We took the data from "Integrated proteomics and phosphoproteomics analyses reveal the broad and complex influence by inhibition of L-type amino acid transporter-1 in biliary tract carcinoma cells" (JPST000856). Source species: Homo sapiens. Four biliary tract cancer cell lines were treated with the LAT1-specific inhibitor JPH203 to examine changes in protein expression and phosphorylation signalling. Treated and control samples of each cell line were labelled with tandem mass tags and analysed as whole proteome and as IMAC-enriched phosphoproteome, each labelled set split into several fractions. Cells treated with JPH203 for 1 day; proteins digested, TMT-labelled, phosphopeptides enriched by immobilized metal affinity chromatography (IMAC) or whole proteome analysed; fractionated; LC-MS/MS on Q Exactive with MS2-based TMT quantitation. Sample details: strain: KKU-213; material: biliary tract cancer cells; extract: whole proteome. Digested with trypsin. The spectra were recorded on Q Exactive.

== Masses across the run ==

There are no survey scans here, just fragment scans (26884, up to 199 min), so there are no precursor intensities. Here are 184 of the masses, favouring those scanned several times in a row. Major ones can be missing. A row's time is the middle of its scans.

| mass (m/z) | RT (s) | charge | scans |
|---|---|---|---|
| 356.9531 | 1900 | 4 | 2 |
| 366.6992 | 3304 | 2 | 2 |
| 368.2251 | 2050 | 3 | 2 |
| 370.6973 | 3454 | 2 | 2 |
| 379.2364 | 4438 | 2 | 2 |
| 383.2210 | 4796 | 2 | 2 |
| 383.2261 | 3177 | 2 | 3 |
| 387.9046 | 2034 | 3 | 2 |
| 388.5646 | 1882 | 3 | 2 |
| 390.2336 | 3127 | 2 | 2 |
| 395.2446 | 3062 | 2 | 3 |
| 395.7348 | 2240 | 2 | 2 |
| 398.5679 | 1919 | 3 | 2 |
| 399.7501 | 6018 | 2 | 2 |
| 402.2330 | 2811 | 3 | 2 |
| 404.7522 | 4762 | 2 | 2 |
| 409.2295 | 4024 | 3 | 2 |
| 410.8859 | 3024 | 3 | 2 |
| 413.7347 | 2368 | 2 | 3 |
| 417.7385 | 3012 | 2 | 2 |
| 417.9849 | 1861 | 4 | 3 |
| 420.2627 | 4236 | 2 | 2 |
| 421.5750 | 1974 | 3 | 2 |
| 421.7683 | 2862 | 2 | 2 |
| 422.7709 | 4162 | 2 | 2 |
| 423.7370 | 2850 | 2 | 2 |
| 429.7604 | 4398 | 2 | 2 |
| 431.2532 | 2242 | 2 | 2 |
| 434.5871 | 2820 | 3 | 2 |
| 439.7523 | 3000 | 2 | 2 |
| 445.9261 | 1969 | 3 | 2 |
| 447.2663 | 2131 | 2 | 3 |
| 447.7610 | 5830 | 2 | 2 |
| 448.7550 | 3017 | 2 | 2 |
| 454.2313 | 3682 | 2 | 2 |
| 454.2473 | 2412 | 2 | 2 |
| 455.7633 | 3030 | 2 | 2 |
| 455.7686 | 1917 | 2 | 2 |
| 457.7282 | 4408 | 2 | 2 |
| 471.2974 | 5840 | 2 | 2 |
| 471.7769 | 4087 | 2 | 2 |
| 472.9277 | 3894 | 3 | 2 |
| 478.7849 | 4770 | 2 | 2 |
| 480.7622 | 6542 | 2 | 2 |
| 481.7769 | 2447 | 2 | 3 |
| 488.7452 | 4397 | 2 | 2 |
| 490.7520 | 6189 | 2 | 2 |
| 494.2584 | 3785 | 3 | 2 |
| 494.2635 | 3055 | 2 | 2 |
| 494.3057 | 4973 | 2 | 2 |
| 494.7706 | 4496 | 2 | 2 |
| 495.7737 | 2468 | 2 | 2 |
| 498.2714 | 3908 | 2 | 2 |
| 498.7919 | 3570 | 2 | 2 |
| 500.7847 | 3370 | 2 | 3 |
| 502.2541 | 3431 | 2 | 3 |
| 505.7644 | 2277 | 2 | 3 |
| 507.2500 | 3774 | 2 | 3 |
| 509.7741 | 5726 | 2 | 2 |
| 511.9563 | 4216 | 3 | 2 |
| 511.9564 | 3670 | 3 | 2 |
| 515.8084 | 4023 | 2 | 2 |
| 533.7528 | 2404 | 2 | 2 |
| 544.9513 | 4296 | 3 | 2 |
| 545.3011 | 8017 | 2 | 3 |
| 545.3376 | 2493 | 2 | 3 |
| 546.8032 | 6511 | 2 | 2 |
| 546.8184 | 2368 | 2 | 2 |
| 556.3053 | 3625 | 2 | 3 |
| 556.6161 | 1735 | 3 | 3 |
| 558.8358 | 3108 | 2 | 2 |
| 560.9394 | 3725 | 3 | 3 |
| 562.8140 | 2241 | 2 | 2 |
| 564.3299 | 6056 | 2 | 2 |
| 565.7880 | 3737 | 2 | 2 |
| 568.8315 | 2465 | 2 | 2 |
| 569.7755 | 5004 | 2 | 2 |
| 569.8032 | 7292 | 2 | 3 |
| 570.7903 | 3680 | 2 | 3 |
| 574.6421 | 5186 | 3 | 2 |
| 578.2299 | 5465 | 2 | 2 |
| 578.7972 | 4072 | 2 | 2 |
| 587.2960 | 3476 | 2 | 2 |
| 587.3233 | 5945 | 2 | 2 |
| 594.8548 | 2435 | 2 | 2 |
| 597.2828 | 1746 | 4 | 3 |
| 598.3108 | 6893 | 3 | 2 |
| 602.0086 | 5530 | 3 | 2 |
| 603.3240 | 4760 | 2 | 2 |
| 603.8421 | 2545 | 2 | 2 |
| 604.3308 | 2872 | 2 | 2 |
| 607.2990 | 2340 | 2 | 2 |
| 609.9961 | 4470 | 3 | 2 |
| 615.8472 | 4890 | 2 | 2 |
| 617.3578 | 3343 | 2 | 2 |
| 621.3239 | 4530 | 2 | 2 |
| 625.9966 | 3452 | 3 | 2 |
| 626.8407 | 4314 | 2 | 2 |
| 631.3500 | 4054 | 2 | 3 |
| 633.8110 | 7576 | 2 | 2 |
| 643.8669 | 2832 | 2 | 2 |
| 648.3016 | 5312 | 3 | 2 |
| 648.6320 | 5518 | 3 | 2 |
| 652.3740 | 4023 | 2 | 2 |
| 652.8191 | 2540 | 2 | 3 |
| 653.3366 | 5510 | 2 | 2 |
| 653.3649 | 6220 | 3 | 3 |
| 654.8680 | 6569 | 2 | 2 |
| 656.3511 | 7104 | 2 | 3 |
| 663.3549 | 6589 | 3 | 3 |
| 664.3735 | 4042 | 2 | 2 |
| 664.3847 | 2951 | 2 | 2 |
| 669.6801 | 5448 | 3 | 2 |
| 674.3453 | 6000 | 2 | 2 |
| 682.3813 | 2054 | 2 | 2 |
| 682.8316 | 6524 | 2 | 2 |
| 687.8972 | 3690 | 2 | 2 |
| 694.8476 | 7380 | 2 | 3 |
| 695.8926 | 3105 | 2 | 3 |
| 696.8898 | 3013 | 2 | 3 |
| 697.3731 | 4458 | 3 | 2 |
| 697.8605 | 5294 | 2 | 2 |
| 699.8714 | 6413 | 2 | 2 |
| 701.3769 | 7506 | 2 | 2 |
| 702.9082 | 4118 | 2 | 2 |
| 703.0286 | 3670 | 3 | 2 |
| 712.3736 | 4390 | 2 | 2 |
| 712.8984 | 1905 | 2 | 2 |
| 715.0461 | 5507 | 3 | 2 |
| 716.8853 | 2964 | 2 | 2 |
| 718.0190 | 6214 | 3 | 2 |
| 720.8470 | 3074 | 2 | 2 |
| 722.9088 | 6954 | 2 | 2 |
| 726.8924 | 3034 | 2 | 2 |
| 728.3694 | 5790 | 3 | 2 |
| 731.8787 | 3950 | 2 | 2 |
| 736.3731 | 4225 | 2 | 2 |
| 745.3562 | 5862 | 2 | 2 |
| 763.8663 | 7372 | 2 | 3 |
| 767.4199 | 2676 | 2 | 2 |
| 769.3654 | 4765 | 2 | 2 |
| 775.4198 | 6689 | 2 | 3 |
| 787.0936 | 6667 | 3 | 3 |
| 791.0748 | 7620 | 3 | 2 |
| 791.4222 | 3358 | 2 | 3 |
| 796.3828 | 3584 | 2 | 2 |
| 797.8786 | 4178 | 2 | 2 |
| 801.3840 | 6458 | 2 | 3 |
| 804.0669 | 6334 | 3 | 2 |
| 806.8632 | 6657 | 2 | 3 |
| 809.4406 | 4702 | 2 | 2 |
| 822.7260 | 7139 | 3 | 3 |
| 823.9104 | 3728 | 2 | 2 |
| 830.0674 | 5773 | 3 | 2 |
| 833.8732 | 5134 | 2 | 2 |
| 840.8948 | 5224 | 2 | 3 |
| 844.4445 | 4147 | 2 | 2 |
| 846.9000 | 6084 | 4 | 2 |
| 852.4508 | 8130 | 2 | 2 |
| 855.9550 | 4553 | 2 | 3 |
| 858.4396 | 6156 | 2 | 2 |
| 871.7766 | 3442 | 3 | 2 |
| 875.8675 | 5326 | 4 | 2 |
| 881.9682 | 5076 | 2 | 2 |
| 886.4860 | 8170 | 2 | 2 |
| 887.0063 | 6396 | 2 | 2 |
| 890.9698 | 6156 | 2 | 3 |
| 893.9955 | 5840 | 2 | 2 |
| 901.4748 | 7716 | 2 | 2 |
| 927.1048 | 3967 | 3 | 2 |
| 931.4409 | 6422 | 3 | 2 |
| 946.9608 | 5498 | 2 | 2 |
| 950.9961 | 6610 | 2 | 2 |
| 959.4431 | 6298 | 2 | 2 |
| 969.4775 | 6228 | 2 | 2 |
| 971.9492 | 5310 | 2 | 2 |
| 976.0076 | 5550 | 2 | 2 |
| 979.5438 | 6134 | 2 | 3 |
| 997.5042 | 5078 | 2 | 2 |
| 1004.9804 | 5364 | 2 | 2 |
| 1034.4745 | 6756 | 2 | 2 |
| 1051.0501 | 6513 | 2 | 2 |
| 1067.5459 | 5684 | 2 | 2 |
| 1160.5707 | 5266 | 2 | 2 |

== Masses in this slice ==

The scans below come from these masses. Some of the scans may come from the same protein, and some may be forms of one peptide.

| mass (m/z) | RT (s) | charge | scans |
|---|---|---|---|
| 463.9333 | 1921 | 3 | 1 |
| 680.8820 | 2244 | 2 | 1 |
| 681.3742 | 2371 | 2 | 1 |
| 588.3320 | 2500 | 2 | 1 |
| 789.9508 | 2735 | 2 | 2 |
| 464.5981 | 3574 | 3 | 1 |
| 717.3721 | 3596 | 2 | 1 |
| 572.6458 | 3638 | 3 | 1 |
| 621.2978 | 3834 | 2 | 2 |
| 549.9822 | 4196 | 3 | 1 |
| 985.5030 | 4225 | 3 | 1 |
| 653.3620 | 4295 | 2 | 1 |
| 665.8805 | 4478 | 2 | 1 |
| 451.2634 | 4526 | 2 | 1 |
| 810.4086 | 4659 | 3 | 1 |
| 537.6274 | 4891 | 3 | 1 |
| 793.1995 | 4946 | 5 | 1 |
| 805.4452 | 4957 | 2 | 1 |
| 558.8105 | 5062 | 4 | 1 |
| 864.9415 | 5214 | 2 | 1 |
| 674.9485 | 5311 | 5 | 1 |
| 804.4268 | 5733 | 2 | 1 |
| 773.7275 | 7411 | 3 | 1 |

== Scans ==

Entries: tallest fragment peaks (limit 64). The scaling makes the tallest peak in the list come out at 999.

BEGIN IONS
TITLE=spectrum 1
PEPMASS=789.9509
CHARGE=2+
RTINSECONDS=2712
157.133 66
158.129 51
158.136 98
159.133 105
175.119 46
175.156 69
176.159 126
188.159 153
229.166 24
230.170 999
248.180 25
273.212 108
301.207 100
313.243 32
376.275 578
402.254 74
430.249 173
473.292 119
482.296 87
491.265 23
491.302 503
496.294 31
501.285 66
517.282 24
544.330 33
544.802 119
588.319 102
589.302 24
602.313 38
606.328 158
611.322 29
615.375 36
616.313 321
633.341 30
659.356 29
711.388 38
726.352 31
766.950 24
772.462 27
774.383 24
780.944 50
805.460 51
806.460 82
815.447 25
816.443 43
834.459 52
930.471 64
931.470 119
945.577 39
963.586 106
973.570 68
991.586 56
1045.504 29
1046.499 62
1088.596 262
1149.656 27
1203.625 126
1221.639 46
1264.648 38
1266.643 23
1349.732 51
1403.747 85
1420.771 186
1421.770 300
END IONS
Assigned peaks: intact tag at 230.170, y(1) at 376.275, y(2) at 491.302, b(4) at 616.313, b(6) at 1088.596, b(2) at 430.249, y(3) at 606.328, b(7) at 1203.625, b(6)²⁺ at 544.802, a(3) at 473.292, a(1) at 273.212, y(4) at 963.586, y(3)-H2O at 588.319, b(1) at 301.207, y(4)²⁺ at 482.296, a(2) at 402.254, b(5) at 973.570, b(3) at 501.285, parent-H2O²⁺ at 780.944, y(4)-H2O at 945.577, b(7)²⁺ at 602.313, internal ADK(tmt) at 544.330, internal ADK(tmt)N(deam) at 659.356, y(6) at 1149.656, y(3)-NH3 at 589.302
Assignment: (tmt)-AEADK(tmt)N(deam)DK(tmt), 0.99
Source protein: Heat shock protein HSP 90-alpha (HSP90AA1, P07900) (or a close relative)

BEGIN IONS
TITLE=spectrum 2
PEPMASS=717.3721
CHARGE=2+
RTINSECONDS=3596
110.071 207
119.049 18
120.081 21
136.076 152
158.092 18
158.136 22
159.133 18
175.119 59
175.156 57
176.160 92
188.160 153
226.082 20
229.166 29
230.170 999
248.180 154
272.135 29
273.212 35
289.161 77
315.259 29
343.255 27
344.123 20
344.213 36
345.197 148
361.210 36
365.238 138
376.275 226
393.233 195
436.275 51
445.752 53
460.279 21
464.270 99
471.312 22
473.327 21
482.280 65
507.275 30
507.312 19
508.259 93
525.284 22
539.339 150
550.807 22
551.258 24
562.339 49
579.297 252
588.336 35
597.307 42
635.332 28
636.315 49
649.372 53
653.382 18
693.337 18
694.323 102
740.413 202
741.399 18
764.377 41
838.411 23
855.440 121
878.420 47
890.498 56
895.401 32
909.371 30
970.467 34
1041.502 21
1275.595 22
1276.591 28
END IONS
Assigned peaks: intact tag at 230.170, b(3) at 579.297, y(1) at 376.275, y(4) at 740.413, b(1) at 393.233, Y immonium at 136.076, y(2) at 539.339, a(1) at 365.238, y(5) at 855.440, b(4) at 694.323, b(2) at 464.270, a(2) at 436.275, y(6) at 970.467, b(6) at 895.401, y(5)-NH3 at 838.411, y(7) at 1041.502, y(3) at 653.382
Assignment: (tmt)-YAN(deam)N(deam)SNYK(tmt), 0.98
Source protein: Protein mago nashi homolog 2 (MAGOHB, Q96A72) (or a close relative)

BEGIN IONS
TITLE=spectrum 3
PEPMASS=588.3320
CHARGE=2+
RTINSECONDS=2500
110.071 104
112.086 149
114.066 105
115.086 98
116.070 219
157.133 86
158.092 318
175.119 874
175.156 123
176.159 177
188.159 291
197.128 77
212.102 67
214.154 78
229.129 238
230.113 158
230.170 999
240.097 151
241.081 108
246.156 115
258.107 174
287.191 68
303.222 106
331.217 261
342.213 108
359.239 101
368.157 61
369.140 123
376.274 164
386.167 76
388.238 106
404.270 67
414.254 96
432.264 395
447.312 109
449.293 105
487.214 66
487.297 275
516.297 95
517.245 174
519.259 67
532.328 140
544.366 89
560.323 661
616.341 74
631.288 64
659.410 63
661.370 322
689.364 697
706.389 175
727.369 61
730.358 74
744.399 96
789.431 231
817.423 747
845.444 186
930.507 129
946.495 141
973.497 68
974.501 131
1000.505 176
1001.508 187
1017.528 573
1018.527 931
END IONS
Assigned peaks: intact tag at 230.170, y(1) at 175.119, b(5) at 817.423, b(4) at 689.364, b(3) at 560.323, b(2) at 432.264, a(4) at 661.370, y(1)-NH3 at 158.092, y(4) at 487.297, b(1) at 331.217, y(2)-NH3 at 229.129, a(5) at 789.431, y(7) at 845.444, internal QE at 258.107, internal TQ at 230.113, internal QE-H2O at 240.097, R-NH3 immonium at 112.086, a(3) at 532.328, b(6) at 930.507, y(2) at 246.156, y(3)-NH3 at 342.213, a(1) at 303.222, y(3) at 359.239, b(2)-H2O at 414.254, y(6) at 744.399, internal QEQ at 386.167, y(5) at 616.341, a(2) at 404.270, internal TQ-H2O at 212.102, internal TQEQ at 487.214, internal QEQ-H2O at 368.157, y(6)-NH3 at 727.369
Assignment: (tmt)-TTQEQLAR, 0.99
Source protein: Ribosome-binding protein 1 (RRBP1, Q9P2E9)

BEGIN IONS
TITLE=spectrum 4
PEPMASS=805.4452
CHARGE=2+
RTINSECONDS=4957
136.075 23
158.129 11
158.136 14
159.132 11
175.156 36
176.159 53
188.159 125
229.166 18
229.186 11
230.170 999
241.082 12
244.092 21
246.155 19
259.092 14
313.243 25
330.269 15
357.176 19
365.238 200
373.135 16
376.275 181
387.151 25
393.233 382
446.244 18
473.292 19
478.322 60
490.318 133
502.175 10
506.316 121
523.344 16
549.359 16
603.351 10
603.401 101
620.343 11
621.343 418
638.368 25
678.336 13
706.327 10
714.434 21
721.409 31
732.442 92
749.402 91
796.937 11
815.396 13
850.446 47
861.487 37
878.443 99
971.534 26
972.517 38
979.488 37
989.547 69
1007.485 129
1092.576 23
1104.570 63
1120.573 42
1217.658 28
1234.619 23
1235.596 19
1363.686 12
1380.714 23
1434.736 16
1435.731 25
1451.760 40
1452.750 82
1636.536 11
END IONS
Assigned peaks: intact tag at 230.170, b(3) at 621.343, b(1) at 393.233, a(1) at 365.238, y(1) at 376.275, y(2) at 490.318, b(6) at 1007.485, b(2) at 506.316, y(3) at 603.401, b(5) at 878.443, y(4) at 732.442, b(4) at 749.402, y(6) at 989.547, y(7) at 1104.570, a(2) at 478.322, a(5) at 850.446, b(7) at 1120.573, y(6)-NH3 at 972.517, a(6) at 979.488, y(5) at 861.487, a(4) at 721.409, y(8) at 1217.658, y(6)-H2O at 971.534, internal QEE at 387.151, a(7) at 1092.576, Y immonium at 136.075, b(8) at 1234.619, internal DQ at 244.092, y(4)-H2O at 714.434, internal IDQ at 357.176, y(2)-NH3 at 473.292, internal DQE at 373.135, internal EE at 259.092, internal EE-H2O at 241.082, parent-NH3²⁺ at 796.937, internal DQEE at 502.175
Assignment: (tmt)-YIDQEELNK(tmt), 0.99
Source protein: Heat shock protein HSP 90-alpha (HSP90AA1, P07900) (or a close relative)

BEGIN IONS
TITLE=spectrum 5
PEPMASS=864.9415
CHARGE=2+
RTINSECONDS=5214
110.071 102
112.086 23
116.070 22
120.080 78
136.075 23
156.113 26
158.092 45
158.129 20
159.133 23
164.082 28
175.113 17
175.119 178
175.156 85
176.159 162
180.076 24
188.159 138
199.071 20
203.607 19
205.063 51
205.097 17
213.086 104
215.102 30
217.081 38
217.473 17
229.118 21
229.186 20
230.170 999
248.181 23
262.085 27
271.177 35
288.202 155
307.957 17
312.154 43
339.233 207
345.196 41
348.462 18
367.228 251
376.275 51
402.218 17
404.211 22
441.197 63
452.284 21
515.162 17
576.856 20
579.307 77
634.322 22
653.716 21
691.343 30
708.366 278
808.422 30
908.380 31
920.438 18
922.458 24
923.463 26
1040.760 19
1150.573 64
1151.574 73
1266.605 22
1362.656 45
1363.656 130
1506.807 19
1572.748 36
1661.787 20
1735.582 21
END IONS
Assigned peaks: intact tag at 230.170, y(6) at 708.366, b(1) at 367.228, a(1) at 339.233, y(1) at 175.119, y(2) at 288.202, H immonium at 110.071, F immonium at 120.080, b(3) at 579.307, y(10) isotope at 1151.574, y(10) at 1150.573, internal PDVE at 441.197, y(12) at 1362.656, y(1)-NH3 at 158.092, internal PDV at 312.154, y(2)-NH3 at 271.177, y(6)-NH3 at 691.343, y(8) isotope at 923.463, y(8) at 922.458, R-NH3 immonium at 112.086, y(5)-NH3 at 634.322
Assignment: (tmt)-HPDVEVDGFSELR, 0.99
Source protein: Poly [ADP-ribose] polymerase 1 (PARP1, P09874)

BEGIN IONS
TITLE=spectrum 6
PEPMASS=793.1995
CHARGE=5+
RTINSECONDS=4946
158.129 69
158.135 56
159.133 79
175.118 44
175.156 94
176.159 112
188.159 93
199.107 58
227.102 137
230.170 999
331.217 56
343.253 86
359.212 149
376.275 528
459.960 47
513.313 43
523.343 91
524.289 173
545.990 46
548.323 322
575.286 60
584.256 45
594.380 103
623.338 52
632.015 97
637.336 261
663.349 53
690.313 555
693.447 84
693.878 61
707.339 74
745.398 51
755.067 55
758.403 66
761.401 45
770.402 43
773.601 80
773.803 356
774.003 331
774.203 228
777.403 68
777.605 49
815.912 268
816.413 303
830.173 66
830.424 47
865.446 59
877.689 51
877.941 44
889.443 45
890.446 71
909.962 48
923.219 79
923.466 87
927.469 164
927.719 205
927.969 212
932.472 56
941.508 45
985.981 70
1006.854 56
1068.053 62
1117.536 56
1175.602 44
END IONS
Assigned peaks: intact tag at 230.170, b(4) at 690.313, y(1) at 376.275, y(3) at 548.323, b(10)²⁺ isotope at 816.413, b(10)²⁺ at 815.912, b(7)²⁺ at 637.336, b(5)²⁺ at 524.289, b(1) at 359.212, internal PE at 227.102, y(10)³⁺ at 632.015, parent-H3PO4⁵⁺ at 773.601, b(14)-H3PO4²⁺ at 985.981, b(9)²⁺ at 758.403, y(13)-H3PO4²⁺ at 1068.053, b(8)²⁺ at 693.878, b(3) at 575.286, b(11)²⁺ at 865.446, internal PE-CO at 199.107, a(1) at 331.217, y(4) at 663.349, y(6)³⁺ at 459.960, y(8)³⁺ at 545.990, internal PEIED at 584.256
Assignment: (tmt)-ESEDK(tmt)PEIEDVGS(ph)DEEEEK(tmt)K(tmt)DGDK(tmt), 0.99
Source protein: Heat shock protein HSP 90-alpha (HSP90AA1, P07900)

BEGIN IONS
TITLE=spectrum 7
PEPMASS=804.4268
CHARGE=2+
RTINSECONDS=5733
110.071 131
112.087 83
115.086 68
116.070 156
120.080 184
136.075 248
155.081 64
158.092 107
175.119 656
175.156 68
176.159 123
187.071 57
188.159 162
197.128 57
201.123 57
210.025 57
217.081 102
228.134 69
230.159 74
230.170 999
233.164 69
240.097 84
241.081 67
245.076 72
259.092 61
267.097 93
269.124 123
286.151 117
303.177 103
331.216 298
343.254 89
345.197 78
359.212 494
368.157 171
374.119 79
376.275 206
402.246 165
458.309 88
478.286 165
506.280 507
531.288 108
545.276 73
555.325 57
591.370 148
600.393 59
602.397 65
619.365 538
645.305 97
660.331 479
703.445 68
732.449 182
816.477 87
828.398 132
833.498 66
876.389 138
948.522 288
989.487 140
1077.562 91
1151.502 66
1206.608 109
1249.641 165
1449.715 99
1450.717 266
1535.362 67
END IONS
Assigned peaks: intact tag at 230.170, y(1) at 175.119, b(3) at 619.365, b(2) at 506.280, b(1) at 359.212, y(5) at 660.331, a(1) at 331.216, b(6) at 948.522, F immonium at 120.080, b(4) at 732.449, a(2) at 478.286, y(10) at 1249.641, y(3) at 402.246, a(3) at 591.370, y(8) at 989.487, y(2)-NH3 at 286.151, b(8) at 1206.608, y(4) at 531.288, y(1)-NH3 at 158.092, y(2) at 303.177, internal TD at 217.081, b(7) at 1077.562, R-NH3 immonium at 112.087, internal DEE at 374.119, internal DE at 245.076, internal VQ at 228.134, internal EE-H2O at 241.081, b(5) at 833.498, internal EE at 259.092
Assignment: (tmt)-EFILTDEEVQR, 0.99
Source protein: Vitamin D3 receptor (VDR, P11473)

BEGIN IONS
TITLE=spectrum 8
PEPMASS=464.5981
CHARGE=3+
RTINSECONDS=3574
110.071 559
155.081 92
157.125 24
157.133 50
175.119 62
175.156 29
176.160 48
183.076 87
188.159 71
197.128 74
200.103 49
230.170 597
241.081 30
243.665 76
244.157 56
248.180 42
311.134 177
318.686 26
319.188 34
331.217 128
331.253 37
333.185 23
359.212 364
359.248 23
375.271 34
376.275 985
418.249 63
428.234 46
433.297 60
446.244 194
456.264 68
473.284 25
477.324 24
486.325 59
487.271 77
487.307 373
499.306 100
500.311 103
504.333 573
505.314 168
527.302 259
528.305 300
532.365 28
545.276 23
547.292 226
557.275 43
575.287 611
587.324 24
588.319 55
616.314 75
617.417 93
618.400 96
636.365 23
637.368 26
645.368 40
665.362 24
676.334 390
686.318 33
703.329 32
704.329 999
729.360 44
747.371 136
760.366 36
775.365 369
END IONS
Assigned peaks: b(4) at 704.329, y(1) at 376.275, b(3) at 575.287, intact tag at 230.170, y(2) at 504.333, a(4) at 676.334, y(2)-NH3 at 487.307, b(5) at 775.365, b(1) at 359.212, a(3) at 547.292, b(2) at 446.244, a(5) at 747.371, a(1) at 331.217, y(3) at 617.417, a(2) at 418.249, y(2)-H2O at 486.325, y(2)-NH3²⁺ at 244.157, b(2)-H2O at 428.234, b(3)-H2O at 557.275, b(4)-H2O at 686.318, y(1)-NH3 at 359.248
Assignment: (tmt)-ESEEALQK(tmt), 0.99
Source protein: Ribosome-binding protein 1 (RRBP1, Q9P2E9)

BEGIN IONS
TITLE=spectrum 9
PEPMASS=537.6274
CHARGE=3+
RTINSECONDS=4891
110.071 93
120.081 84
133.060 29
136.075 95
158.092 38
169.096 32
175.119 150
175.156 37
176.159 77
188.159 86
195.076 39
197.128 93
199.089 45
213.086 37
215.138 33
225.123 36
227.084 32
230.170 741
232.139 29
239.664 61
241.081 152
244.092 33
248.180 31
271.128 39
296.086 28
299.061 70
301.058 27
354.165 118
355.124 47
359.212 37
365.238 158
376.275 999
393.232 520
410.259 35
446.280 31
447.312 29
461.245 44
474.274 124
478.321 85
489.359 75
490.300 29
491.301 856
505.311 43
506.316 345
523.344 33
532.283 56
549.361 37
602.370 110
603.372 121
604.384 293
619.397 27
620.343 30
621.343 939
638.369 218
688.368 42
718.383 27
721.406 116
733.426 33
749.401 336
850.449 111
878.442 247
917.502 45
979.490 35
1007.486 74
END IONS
Relative to scan 4, the neutral mass is about 0.98 Da heavier. Recurring here: scan 4's b(1), b(2), b(3), b(4), b(5), b(6) and y(1). Shifted by that mass: scan 4's y(2) to 491.301, y(3) to 604.384, y(4) to 733.426.
Assigned peaks: y(1) at 376.275, b(3) at 621.343, y(2) at 491.301, intact tag at 230.170, b(1) at 393.232, b(2) at 506.316, b(4) at 749.401, y(3) at 604.384, b(5) at 878.442, a(1) at 365.238, y(2)-NH3 at 474.274, a(4) at 721.406, a(5) at 850.449, Y immonium at 136.075, a(2) at 478.321, b(6) at 1007.486, a(6) at 979.490, internal DQ at 244.092, y(4) at 733.426
Assignment: (tmt)-YIDQEELN(deam)K(tmt), 0.99
Source protein: Heat shock protein HSP 90-alpha (HSP90AA1, P07900) (or a close relative)

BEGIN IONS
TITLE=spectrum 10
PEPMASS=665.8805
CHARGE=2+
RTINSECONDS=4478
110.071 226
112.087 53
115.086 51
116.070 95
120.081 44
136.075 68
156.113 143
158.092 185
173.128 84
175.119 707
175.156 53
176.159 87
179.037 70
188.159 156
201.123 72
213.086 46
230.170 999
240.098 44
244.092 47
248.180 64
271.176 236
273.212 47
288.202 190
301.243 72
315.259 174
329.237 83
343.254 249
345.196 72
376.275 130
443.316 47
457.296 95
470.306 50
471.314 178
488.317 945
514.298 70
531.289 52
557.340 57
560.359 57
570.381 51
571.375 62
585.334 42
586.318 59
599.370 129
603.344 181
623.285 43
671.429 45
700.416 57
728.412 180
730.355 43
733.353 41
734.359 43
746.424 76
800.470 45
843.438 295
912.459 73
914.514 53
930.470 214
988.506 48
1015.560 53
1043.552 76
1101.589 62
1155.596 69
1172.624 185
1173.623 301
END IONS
Assigned peaks: intact tag at 230.170, y(4) at 488.317, y(1) at 175.119, b(5) at 843.438, b(1) at 343.254, y(2)-NH3 at 271.176, b(6) at 930.470, y(2) at 288.202, y(1)-NH3 at 158.092, y(5) at 603.344, b(4) at 728.412, b(2) at 471.314, a(1) at 315.259, b(3) at 599.370, internal SI-CO at 173.128, b(7) at 1043.552, b(6)-H2O at 912.459, internal SI at 201.123, a(3) at 571.375, y(5)-NH3 at 586.318, a(4) at 700.416, a(7) at 1015.560, R-NH3 immonium at 112.087, y(4)-H2O at 470.306, y(8) at 988.506, a(2) at 443.316, y(5)-H2O at 585.334
Assignment: (tmt)-LQQEN(deam)SILR, 0.99
Source protein: Ribosome-binding protein 1 (RRBP1, Q9P2E9) (or a close relative)

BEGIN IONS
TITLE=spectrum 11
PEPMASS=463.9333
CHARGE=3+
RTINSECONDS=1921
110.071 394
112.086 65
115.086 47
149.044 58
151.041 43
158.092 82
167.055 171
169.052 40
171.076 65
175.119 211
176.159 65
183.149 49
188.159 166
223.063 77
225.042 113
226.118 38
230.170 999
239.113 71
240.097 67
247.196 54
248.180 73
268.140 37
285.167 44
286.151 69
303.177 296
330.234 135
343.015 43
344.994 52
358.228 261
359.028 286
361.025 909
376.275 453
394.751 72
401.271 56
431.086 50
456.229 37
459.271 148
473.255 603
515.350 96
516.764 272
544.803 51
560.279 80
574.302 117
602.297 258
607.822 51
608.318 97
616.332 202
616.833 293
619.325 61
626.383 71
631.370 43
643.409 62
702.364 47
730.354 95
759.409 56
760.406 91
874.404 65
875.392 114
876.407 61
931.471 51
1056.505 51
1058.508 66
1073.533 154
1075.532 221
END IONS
Assigned peaks: intact tag at 230.170, b(2) at 473.255, y(1) at 376.275, b(1) at 358.228, b(3) at 602.297, y(5)²⁺ at 459.271, a(1) at 330.234, a(3) at 574.302, y(2)-NH3 at 515.350, b(4) at 730.354, y(4)²⁺ at 394.751, R-NH3 immonium at 112.086, y(3)-NH3 at 643.409, a(4) at 702.364, b(2)-NH3 at 456.229
Assignment: (tmt)-QDEQQRK(tmt), 0.99
Source protein: Ribosome-binding protein 1 (RRBP1, Q9P2E9)

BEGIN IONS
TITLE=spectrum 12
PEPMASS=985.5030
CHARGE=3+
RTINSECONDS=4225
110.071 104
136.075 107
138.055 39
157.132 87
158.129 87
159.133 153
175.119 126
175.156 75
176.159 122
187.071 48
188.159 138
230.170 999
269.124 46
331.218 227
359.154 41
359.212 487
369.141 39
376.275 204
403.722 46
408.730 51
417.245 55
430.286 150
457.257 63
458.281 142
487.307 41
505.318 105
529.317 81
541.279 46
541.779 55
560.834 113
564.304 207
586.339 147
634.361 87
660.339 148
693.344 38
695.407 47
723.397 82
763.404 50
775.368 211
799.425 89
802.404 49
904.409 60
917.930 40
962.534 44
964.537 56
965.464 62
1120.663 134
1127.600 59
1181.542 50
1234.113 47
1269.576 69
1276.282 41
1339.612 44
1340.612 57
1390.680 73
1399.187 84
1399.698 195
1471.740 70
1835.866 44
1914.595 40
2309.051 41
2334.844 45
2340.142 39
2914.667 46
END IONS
Assigned peaks: intact tag at 230.170, b(1) at 359.212, a(1) at 331.218, b(5) at 775.368, y(1) at 376.275, a(2) at 430.286, b(4) at 660.339, b(2) at 458.281, y(5) at 1120.663, y(5)²⁺ at 560.834, y(2) at 505.318, y(3) at 634.361, b(6) at 904.409, y(4) at 763.404, y(2)-H2O at 487.307, b(12)²⁺ at 917.930
Assignment: (tmt)-EVSDDEAEEK(tmt)EDK(tmt)EEEK(tmt), 0.90
Source protein: Heat shock protein HSP 90-alpha (HSP90AA1, P07900)

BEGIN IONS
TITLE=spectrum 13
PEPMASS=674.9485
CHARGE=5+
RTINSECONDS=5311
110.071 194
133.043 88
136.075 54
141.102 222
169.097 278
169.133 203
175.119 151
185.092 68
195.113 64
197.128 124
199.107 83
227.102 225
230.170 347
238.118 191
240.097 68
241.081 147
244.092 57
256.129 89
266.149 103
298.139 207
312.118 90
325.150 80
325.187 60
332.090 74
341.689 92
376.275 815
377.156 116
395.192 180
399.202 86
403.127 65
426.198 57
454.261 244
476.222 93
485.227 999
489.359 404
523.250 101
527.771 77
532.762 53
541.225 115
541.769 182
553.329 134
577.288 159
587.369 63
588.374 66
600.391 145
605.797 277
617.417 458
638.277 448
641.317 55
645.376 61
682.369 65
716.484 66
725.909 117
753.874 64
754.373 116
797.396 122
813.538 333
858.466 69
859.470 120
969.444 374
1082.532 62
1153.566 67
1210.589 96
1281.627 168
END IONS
Assigned peaks: b(7)²⁺ at 485.227, y(1) at 376.275, y(3) at 617.417, internal PPAEQD at 638.277, y(2) at 489.359, b(7) at 969.444, intact tag at 230.170, y(5) at 813.538, internal AP at 169.097, b(10)²⁺ at 605.797, b(2) at 454.261, internal PE at 227.102, internal AP-CO at 141.102, internal PEA at 298.139, internal PV-CO at 169.133, H immonium at 110.071, internal PAS-H2O at 238.118, b(8)²⁺ at 541.769, internal PEAP at 395.192, b(11) at 1281.627, b(9)²⁺ at 577.288, y(3)-NH3 at 600.391, b(3) at 553.329, internal PV at 197.128, b(5) at 797.396, y(11)²⁺ at 725.909, internal PAEQD at 541.225, internal APP at 266.149, internal PPAEQ at 523.250, b(10) at 1210.589, b(7)-H2O²⁺ at 476.222, b(4)²⁺ at 341.689, internal PAS at 256.129, b(5)²⁺ at 399.202, internal PE-CO at 199.107, internal SP at 185.092, b(9) at 1153.566, y(4) at 716.484, b(4) at 682.369, internal PP at 195.113, b(8) at 1082.532, internal PVQ at 325.187, internal PAEQ at 426.198, internal QD at 244.092, b(11)²⁺ at 641.317, b(8)-H2O²⁺ at 532.762
Assignment: (tmt)-SHVEDGDIAGAPASSPEAPPAEQDPVQLK(tmt), 0.99
Source protein: Ribosome-binding protein 1 (RRBP1, Q9P2E9)

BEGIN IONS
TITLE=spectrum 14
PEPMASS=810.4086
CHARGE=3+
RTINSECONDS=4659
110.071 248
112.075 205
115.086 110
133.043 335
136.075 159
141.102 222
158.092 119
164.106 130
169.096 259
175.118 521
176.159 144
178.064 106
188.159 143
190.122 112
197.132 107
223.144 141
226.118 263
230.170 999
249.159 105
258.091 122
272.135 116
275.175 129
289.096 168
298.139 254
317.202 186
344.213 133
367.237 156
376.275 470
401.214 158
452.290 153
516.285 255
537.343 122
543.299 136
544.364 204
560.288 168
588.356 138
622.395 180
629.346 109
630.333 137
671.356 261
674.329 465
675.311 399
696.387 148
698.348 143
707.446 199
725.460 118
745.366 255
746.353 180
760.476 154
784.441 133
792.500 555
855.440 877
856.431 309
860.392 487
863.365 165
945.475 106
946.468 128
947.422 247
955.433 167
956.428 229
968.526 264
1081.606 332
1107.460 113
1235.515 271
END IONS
Assigned peaks: intact tag at 230.170, y(7) at 855.440, y(1) at 175.118, b(6) at 860.392, b(4) at 675.311, C(cam) immonium at 133.043, y(9) at 1081.606, b(9) at 1235.515, y(8) at 968.526, y(4) at 516.285, b(7) at 947.422, b(5) at 746.353, b(3) at 560.288, y(5) at 630.333, b(1) at 344.213, y(1)-NH3 at 158.092, y(2)-NH3 at 272.135, b(8) at 1107.460
Assignment: (tmt)-NTN(deam)DANSC(cam)QIIIPQNQVNR, 0.80 or (tmt)-NTNDAN(deam)SC(cam)QIIIPQNQVNR, 0.10
Too few site-determining ions to place the modification firmly.
Source protein: Rab GDP dissociation inhibitor alpha (GDI1, P31150) (or a close relative)

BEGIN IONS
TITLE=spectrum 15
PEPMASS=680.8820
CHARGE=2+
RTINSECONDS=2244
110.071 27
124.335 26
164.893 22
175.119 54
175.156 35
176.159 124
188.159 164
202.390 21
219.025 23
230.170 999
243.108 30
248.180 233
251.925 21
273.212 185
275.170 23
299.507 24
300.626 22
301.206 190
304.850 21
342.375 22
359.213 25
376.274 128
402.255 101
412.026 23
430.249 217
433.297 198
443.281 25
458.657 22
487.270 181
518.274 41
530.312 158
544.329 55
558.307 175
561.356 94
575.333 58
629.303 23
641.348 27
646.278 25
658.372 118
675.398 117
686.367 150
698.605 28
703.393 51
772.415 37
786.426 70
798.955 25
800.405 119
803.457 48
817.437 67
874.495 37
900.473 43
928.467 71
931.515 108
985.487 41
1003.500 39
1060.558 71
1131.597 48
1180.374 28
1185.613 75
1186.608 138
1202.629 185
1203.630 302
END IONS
Assigned peaks: intact tag at 230.170, b(2) at 430.249, y(2) at 433.297, b(1) at 301.206, a(1) at 273.212, b(3) at 487.270, b(4) at 558.307, a(4) at 530.312, b(5) at 686.367, y(1) at 376.274, b(6) at 800.405, y(4)-NH3 at 658.372, y(4) at 675.398, y(7) at 931.515, a(2) at 402.255, y(3) at 561.356, b(7) at 928.467, y(8) at 1060.558, y(5)-NH3 at 786.426, y(3)-NH3 at 544.329, y(5) at 803.457, a(7) at 900.473, b(8) at 985.487, y(6) at 874.495, a(6) at 772.415, internal QN at 243.108
Assignment: (tmt)-AEGAQNQGK(tmt), 0.99
Source protein: Ribosome-binding protein 1 (RRBP1, Q9P2E9)

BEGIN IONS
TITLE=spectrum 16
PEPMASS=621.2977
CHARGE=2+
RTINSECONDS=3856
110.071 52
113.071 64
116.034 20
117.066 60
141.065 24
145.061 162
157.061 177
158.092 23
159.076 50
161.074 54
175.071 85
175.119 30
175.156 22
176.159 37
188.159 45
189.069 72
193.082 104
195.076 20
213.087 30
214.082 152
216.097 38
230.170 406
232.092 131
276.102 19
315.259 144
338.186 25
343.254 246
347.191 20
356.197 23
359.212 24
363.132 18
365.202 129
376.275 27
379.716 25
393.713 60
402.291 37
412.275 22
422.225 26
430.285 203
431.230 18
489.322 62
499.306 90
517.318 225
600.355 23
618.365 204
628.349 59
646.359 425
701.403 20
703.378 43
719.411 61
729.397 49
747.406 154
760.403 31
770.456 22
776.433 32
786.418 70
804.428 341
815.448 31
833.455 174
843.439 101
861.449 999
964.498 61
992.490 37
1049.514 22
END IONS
Assigned peaks: b(7) at 861.449, b(4) at 646.359, intact tag at 230.170, b(6) at 804.428, b(1) at 343.254, b(3) at 517.318, a(4) at 618.365, b(2) at 430.285, a(7) at 833.455, internal GS at 145.061, b(5) at 747.406, a(1) at 315.259, y(3)-H2O at 232.092, y(2) at 193.082, b(7)-H2O at 843.439, b(3)-H2O at 499.306, y(2)-H2O at 175.071, internal GM at 189.069, b(6)-H2O at 786.418, a(3) at 489.322, a(8) at 964.498, a(5) at 719.411, internal GS-CO at 117.066, b(4)-H2O at 628.349, internal GM-CO at 161.074, internal TG at 159.076, b(5)-H2O at 729.397, internal TGG at 216.097, a(2) at 402.291, b(8) at 992.490, a(6) at 776.433, internal TG-H2O at 141.065, b(2)-H2O at 412.275, b(9) at 1049.514, internal MGS at 276.102, y(4)-H2O at 363.132
Assignment: (tmt)-LSSETGGMGSS, 0.99
Source protein: Poly(rC)-binding protein 2 (PCBP2, Q15366)

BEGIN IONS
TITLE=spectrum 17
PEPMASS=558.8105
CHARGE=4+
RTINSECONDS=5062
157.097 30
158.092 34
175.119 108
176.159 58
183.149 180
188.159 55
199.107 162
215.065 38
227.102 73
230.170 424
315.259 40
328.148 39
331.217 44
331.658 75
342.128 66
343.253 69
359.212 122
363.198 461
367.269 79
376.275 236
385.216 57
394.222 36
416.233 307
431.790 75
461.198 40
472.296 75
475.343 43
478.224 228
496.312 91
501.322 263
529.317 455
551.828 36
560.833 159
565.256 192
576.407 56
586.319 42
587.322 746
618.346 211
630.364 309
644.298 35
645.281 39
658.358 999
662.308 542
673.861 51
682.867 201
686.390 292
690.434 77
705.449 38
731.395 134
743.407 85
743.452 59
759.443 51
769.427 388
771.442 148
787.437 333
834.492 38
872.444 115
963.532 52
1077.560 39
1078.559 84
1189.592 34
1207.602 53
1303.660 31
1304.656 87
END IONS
Assigned peaks: b(4) at 658.358, b(3) at 529.317, intact tag at 230.170, a(4) at 630.364, b(2) at 416.233, a(3) at 501.322, y(1) at 376.275, y(6)²⁺ at 618.346, y(7)²⁺ at 682.867, y(5)²⁺ at 560.833, b(5) at 771.442, y(8)²⁺ at 731.395, b(1) at 359.212, y(4)²⁺ at 496.312, y(2)²⁺ at 367.269, y(3)²⁺ at 431.790, internal PED at 342.128, a(5) at 743.452, y(7)-H2O²⁺ at 673.861, y(5)-H2O²⁺ at 551.828
Assignment: (tmt)-EGLELPEDEEEK(tmt)K(tmt), 0.99
Source protein: Heat shock protein HSP 90-alpha (HSP90AA1, P07900) (or a close relative)

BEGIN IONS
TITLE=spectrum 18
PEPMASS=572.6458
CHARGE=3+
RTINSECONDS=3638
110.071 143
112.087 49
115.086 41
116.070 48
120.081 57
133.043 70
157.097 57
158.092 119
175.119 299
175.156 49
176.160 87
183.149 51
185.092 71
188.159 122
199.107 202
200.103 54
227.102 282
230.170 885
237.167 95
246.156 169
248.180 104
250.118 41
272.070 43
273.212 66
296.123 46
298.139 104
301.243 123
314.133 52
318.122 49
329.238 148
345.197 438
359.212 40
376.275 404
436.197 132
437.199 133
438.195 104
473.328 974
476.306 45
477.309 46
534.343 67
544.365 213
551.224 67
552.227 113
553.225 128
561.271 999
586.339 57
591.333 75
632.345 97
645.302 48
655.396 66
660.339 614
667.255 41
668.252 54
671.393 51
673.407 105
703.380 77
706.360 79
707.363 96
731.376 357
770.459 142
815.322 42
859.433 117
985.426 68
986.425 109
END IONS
Assigned peaks: b(3) at 561.271, y(2) at 473.328, intact tag at 230.170, b(4) at 660.339, b(1) at 345.197, y(1) at 376.275, b(5) at 731.376, internal PE at 227.102, y(3) at 544.365, internal PE-CO at 199.107, y(5) at 770.459, b(6) at 859.433, y(4) at 673.407, internal PEA at 298.139, a(4) at 632.345, y(2)²⁺ at 237.167, a(5) at 703.380, internal SP at 185.092, y(4)-H2O at 655.396, internal SP-CO at 157.097, internal AQ at 200.103, internal SPE at 314.133, internal SPE-H2O at 296.123
Assignment: (tmt)-N(deam)TDVAQSPEAPK(tmt), 0.99
Source protein: Ribosome-binding protein 1 (RRBP1, Q9P2E9)

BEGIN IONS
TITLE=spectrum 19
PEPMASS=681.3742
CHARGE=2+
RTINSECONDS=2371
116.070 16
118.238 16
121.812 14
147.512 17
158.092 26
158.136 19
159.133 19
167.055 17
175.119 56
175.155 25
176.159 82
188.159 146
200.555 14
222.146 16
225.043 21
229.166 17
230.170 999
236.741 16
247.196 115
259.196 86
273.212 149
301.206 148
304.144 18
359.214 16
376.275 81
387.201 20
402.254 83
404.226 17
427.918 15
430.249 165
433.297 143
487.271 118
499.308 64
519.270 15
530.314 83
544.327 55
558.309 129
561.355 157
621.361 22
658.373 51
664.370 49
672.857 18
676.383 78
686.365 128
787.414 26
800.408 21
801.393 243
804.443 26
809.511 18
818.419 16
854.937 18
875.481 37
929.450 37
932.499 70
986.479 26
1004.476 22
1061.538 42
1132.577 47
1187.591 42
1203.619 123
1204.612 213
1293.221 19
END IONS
Compared with scan 15, the neutral mass is about 0.98 Da heavier. Shared peaks include scan 15's b(1), b(2), b(3), b(4), b(5), y(1), y(2) and y(3). Moved by the same mass: scan 15's b(6) to 801.393, b(7) to 929.450, b(8) to 986.479, y(4) to 676.383, y(5) to 804.443.
Assigned peaks: intact tag at 230.170, b(6) at 801.393, b(2) at 430.249, y(3) at 561.355, a(1) at 273.212, b(1) at 301.206, y(2) at 433.297, b(4) at 558.309, b(5) at 686.365, b(3) at 487.271, a(2) at 402.254, a(4) at 530.314, y(1) at 376.275, y(4) at 676.383, y(7) at 932.499, y(3)-NH3 at 544.327, y(4)-H2O at 658.373, y(8) at 1061.538, b(7) at 929.450, y(6) at 875.481, y(5) at 804.443, y(5)-NH3 at 787.414, b(8) at 986.479, parent-NH3²⁺ at 672.857
Assignment: (tmt)-AEGAQN(deam)QGK(tmt), 0.99
Source protein: Ribosome-binding protein 1 (RRBP1, Q9P2E9)

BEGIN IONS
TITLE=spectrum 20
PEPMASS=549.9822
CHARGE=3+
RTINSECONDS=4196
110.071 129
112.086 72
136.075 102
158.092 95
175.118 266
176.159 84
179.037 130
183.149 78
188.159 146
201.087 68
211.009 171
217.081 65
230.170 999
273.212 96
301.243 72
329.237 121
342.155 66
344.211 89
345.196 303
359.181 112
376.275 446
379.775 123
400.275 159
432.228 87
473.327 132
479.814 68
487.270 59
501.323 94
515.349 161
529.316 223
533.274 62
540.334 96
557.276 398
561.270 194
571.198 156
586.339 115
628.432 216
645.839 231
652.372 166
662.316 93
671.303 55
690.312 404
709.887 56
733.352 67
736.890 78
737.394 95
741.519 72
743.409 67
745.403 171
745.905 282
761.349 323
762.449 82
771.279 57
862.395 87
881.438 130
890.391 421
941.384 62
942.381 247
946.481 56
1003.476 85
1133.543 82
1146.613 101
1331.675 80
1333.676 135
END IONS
Assigned peaks: intact tag at 230.170, y(1) at 376.275, b(6) at 890.391, b(4) at 690.312, b(5) at 761.349, b(1) at 345.196, y(3)-NH3 at 628.432, b(3) at 561.270, y(9)²⁺ at 652.372, y(2)-NH3 at 515.349, y(4)²⁺ at 379.775, a(4) at 662.316, a(6) at 862.395, b(2) at 432.228, b(7) at 1003.476, R-NH3 immonium at 112.086, y(4)-NH3 at 741.519, y(6)²⁺ at 479.814, a(5) at 733.352, a(3) at 533.274
Assignment: (tmt)-DSEEAEIIRK(tmt), 0.99
Source protein: Poly [ADP-ribose] polymerase 1 (PARP1, P09874)

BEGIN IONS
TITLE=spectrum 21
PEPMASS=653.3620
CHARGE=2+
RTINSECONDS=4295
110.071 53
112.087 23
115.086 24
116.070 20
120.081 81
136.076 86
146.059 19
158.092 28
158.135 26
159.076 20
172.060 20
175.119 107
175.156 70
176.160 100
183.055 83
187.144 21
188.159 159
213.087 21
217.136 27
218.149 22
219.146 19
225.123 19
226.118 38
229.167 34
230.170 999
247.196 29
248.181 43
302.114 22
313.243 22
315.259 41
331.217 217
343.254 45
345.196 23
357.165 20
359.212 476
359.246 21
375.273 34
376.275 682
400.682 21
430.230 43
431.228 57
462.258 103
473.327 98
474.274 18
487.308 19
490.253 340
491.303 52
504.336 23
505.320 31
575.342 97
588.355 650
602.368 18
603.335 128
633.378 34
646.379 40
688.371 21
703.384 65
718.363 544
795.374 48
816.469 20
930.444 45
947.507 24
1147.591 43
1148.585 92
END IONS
Assigned peaks: intact tag at 230.170, y(1) at 376.275, y(3) at 588.355, b(4) at 718.363, b(1) at 359.212, b(2) at 490.253, a(1) at 331.217, b(3) at 603.335, a(2) at 462.258, a(3) at 575.342, y(4) at 703.384, y(2) at 491.303, b(6) at 930.444, y(6) at 947.507, internal DP at 213.087, y(1)-NH3 at 359.246, y(5) at 816.469, y(2)-NH3 at 474.274
Assignment: (tmt)-EMIDPDK(tmt), 0.99
Source protein: Zinc finger protein 346 (ZNF346, Q9UL40)

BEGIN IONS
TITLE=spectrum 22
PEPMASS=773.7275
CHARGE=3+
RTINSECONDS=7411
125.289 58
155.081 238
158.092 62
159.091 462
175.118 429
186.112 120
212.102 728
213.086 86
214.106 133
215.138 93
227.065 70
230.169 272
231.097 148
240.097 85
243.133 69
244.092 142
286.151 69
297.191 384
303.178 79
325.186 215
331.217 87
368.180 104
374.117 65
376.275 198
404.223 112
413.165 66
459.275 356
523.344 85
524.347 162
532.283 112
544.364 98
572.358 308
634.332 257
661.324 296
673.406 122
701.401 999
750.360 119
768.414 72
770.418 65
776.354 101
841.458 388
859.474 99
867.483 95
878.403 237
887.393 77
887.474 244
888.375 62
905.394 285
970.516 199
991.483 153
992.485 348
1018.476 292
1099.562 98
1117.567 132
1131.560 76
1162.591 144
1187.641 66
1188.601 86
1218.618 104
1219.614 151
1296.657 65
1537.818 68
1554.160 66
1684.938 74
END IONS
Assigned peaks: b(4) at 701.401, W immonium at 159.091, y(1) at 175.118, b(2) at 459.275, b(3) at 572.358, y(5) at 661.324, y(8) at 1018.476, y(7) at 905.394, intact tag at 230.169, b(5) at 887.474, b(6)-H2O at 970.516, internal TE at 231.097, b(7) at 1117.567, a(4) at 673.406, y(3) at 404.223, y(4) at 532.283, y(6) at 776.354, b(7)-H2O at 1099.562, a(3) at 544.364, internal LE-CO at 215.138, b(1) at 331.217, internal TE-H2O at 213.086, b(8) at 1188.601, y(2) at 303.178, y(9) at 1131.560, internal LE at 243.133, y(2)-NH3 at 286.151, internal EDE at 374.117, y(1)-NH3 at 158.092
Assignment: (tmt)-TQLEWTEAILEDEQTQR, 0.99
Source protein: Ribosome-binding protein 1 (RRBP1, Q9P2E9)

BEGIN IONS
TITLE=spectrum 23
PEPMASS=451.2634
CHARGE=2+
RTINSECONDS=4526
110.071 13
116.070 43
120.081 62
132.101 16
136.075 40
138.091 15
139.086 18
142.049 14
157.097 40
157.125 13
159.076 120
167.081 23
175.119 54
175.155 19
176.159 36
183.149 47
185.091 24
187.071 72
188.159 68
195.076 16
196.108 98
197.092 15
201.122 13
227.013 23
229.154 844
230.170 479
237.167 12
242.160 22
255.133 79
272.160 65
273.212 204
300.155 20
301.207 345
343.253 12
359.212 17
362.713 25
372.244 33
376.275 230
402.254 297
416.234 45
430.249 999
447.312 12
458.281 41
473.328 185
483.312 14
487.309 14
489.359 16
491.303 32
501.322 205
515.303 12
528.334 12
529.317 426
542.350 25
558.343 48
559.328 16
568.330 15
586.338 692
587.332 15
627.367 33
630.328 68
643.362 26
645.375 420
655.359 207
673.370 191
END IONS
Assigned peaks: b(2) at 430.249, y(2) at 229.154, b(4) at 586.338, intact tag at 230.170, b(3) at 529.317, a(5) at 645.375, b(1) at 301.207, a(2) at 402.254, b(5)-H2O at 655.359, a(3) at 501.322, a(1) at 273.212, b(5) at 673.370, a(4) at 558.343, internal VG at 157.097, internal SP at 185.091, internal SP-H2O at 167.081, y(1) at 132.101, b(4)-H2O at 568.330
Assignment: (tmt)-AEVGSPL, 0.99
Source protein: CDGSH iron-sulfur domain-containing protein 3, mitochondrial (CISD3, P0C7P0)

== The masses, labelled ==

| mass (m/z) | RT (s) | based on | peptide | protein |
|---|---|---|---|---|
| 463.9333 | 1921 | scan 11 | (tmt)-QDEQQRK(tmt) | RRBP1 |
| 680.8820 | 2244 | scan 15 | (tmt)-AEGAQNQGK(tmt) | RRBP1 |
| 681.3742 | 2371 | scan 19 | (tmt)-AEGAQN(deam)QGK(tmt) | RRBP1 |
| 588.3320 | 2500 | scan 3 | (tmt)-TTQEQLAR | RRBP1 |
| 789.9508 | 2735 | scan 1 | (tmt)-AEADK(tmt)N(deam)DK(tmt) | HSP90AA1 (or a close relative) |
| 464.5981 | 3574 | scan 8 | (tmt)-ESEEALQK(tmt) | RRBP1 |
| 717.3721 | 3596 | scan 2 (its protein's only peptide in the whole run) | (tmt)-YAN(deam)N(deam)SNYK(tmt) | MAGOHB (or a close relative) (rests on one peptide) |
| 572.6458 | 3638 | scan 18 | (tmt)-N(deam)TDVAQSPEAPK(tmt) | RRBP1 |
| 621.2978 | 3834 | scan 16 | (tmt)-LSSETGGMGSS | PCBP2 |
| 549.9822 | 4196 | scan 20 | (tmt)-DSEEAEIIRK(tmt) | PARP1 |
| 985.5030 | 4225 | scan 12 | (tmt)-EVSDDEAEEK(tmt)EDK(tmt)EEEK(tmt) | HSP90AA1 |
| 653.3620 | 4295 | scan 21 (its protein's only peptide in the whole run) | (tmt)-EMIDPDK(tmt) | ZNF346 (rests on one peptide) |
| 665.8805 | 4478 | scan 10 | (tmt)-LQQEN(deam)SILR | RRBP1 (or a close relative) |
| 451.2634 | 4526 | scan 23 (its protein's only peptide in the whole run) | (tmt)-AEVGSPL | CISD3 (rests on one peptide) |
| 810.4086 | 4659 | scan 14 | (tmt)-NTN(deam)DANSC(cam)QIIIPQNQVNR (site uncertain) | GDI1 (or a close relative) |
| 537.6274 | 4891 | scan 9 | (tmt)-YIDQEELN(deam)K(tmt) | HSP90AA1 (or a close relative) |
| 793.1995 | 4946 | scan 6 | (tmt)-ESEDK(tmt)PEIEDVGS(ph)DEEEEK(tmt)K(tmt)DGDK(tmt) | HSP90AA1 |
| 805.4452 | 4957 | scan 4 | (tmt)-YIDQEELNK(tmt) | HSP90AA1 (or a close relative) |
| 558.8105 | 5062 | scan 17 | (tmt)-EGLELPEDEEEK(tmt)K(tmt) | HSP90AA1 (or a close relative) |
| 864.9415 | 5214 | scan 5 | (tmt)-HPDVEVDGFSELR | PARP1 |
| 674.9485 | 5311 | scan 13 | (tmt)-SHVEDGDIAGAPASSPEAPPAEQDPVQLK(tmt) | RRBP1 |
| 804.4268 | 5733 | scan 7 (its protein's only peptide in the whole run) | (tmt)-EFILTDEEVQR | VDR (rests on one peptide) |
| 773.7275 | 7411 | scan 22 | (tmt)-TQLEWTEAILEDEQTQR | RRBP1 |

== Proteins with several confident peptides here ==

- Scans 1, 4, 6, 9, 12 and 17: 5 peptides of Heat shock protein HSP 90-alpha (HSP90AA1, P07900). These scans cover residues 229-245, 251-274, 284-292, 547-559 and 650-657 of its 732 residues. 3 of the peptides could also come from a close relative.
- Scans 3, 8, 10, 11, 13, 15, 18, 19 and 22: 8 peptides of Ribosome-binding protein 1 (RRBP1, Q9P2E9). These scans cover residues 262-270, 609-620, 798-806, 847-853, 875-882, 1263-1308 and 1376-1383 of its 1410 residues. 1 of the peptides could also come from a close relative.
- Scans 5 and 20: 2 peptides of Poly [ADP-ribose] polymerase 1 (PARP1, P09874). These scans cover residues 66-78 and 807-816 of its 1014 residues.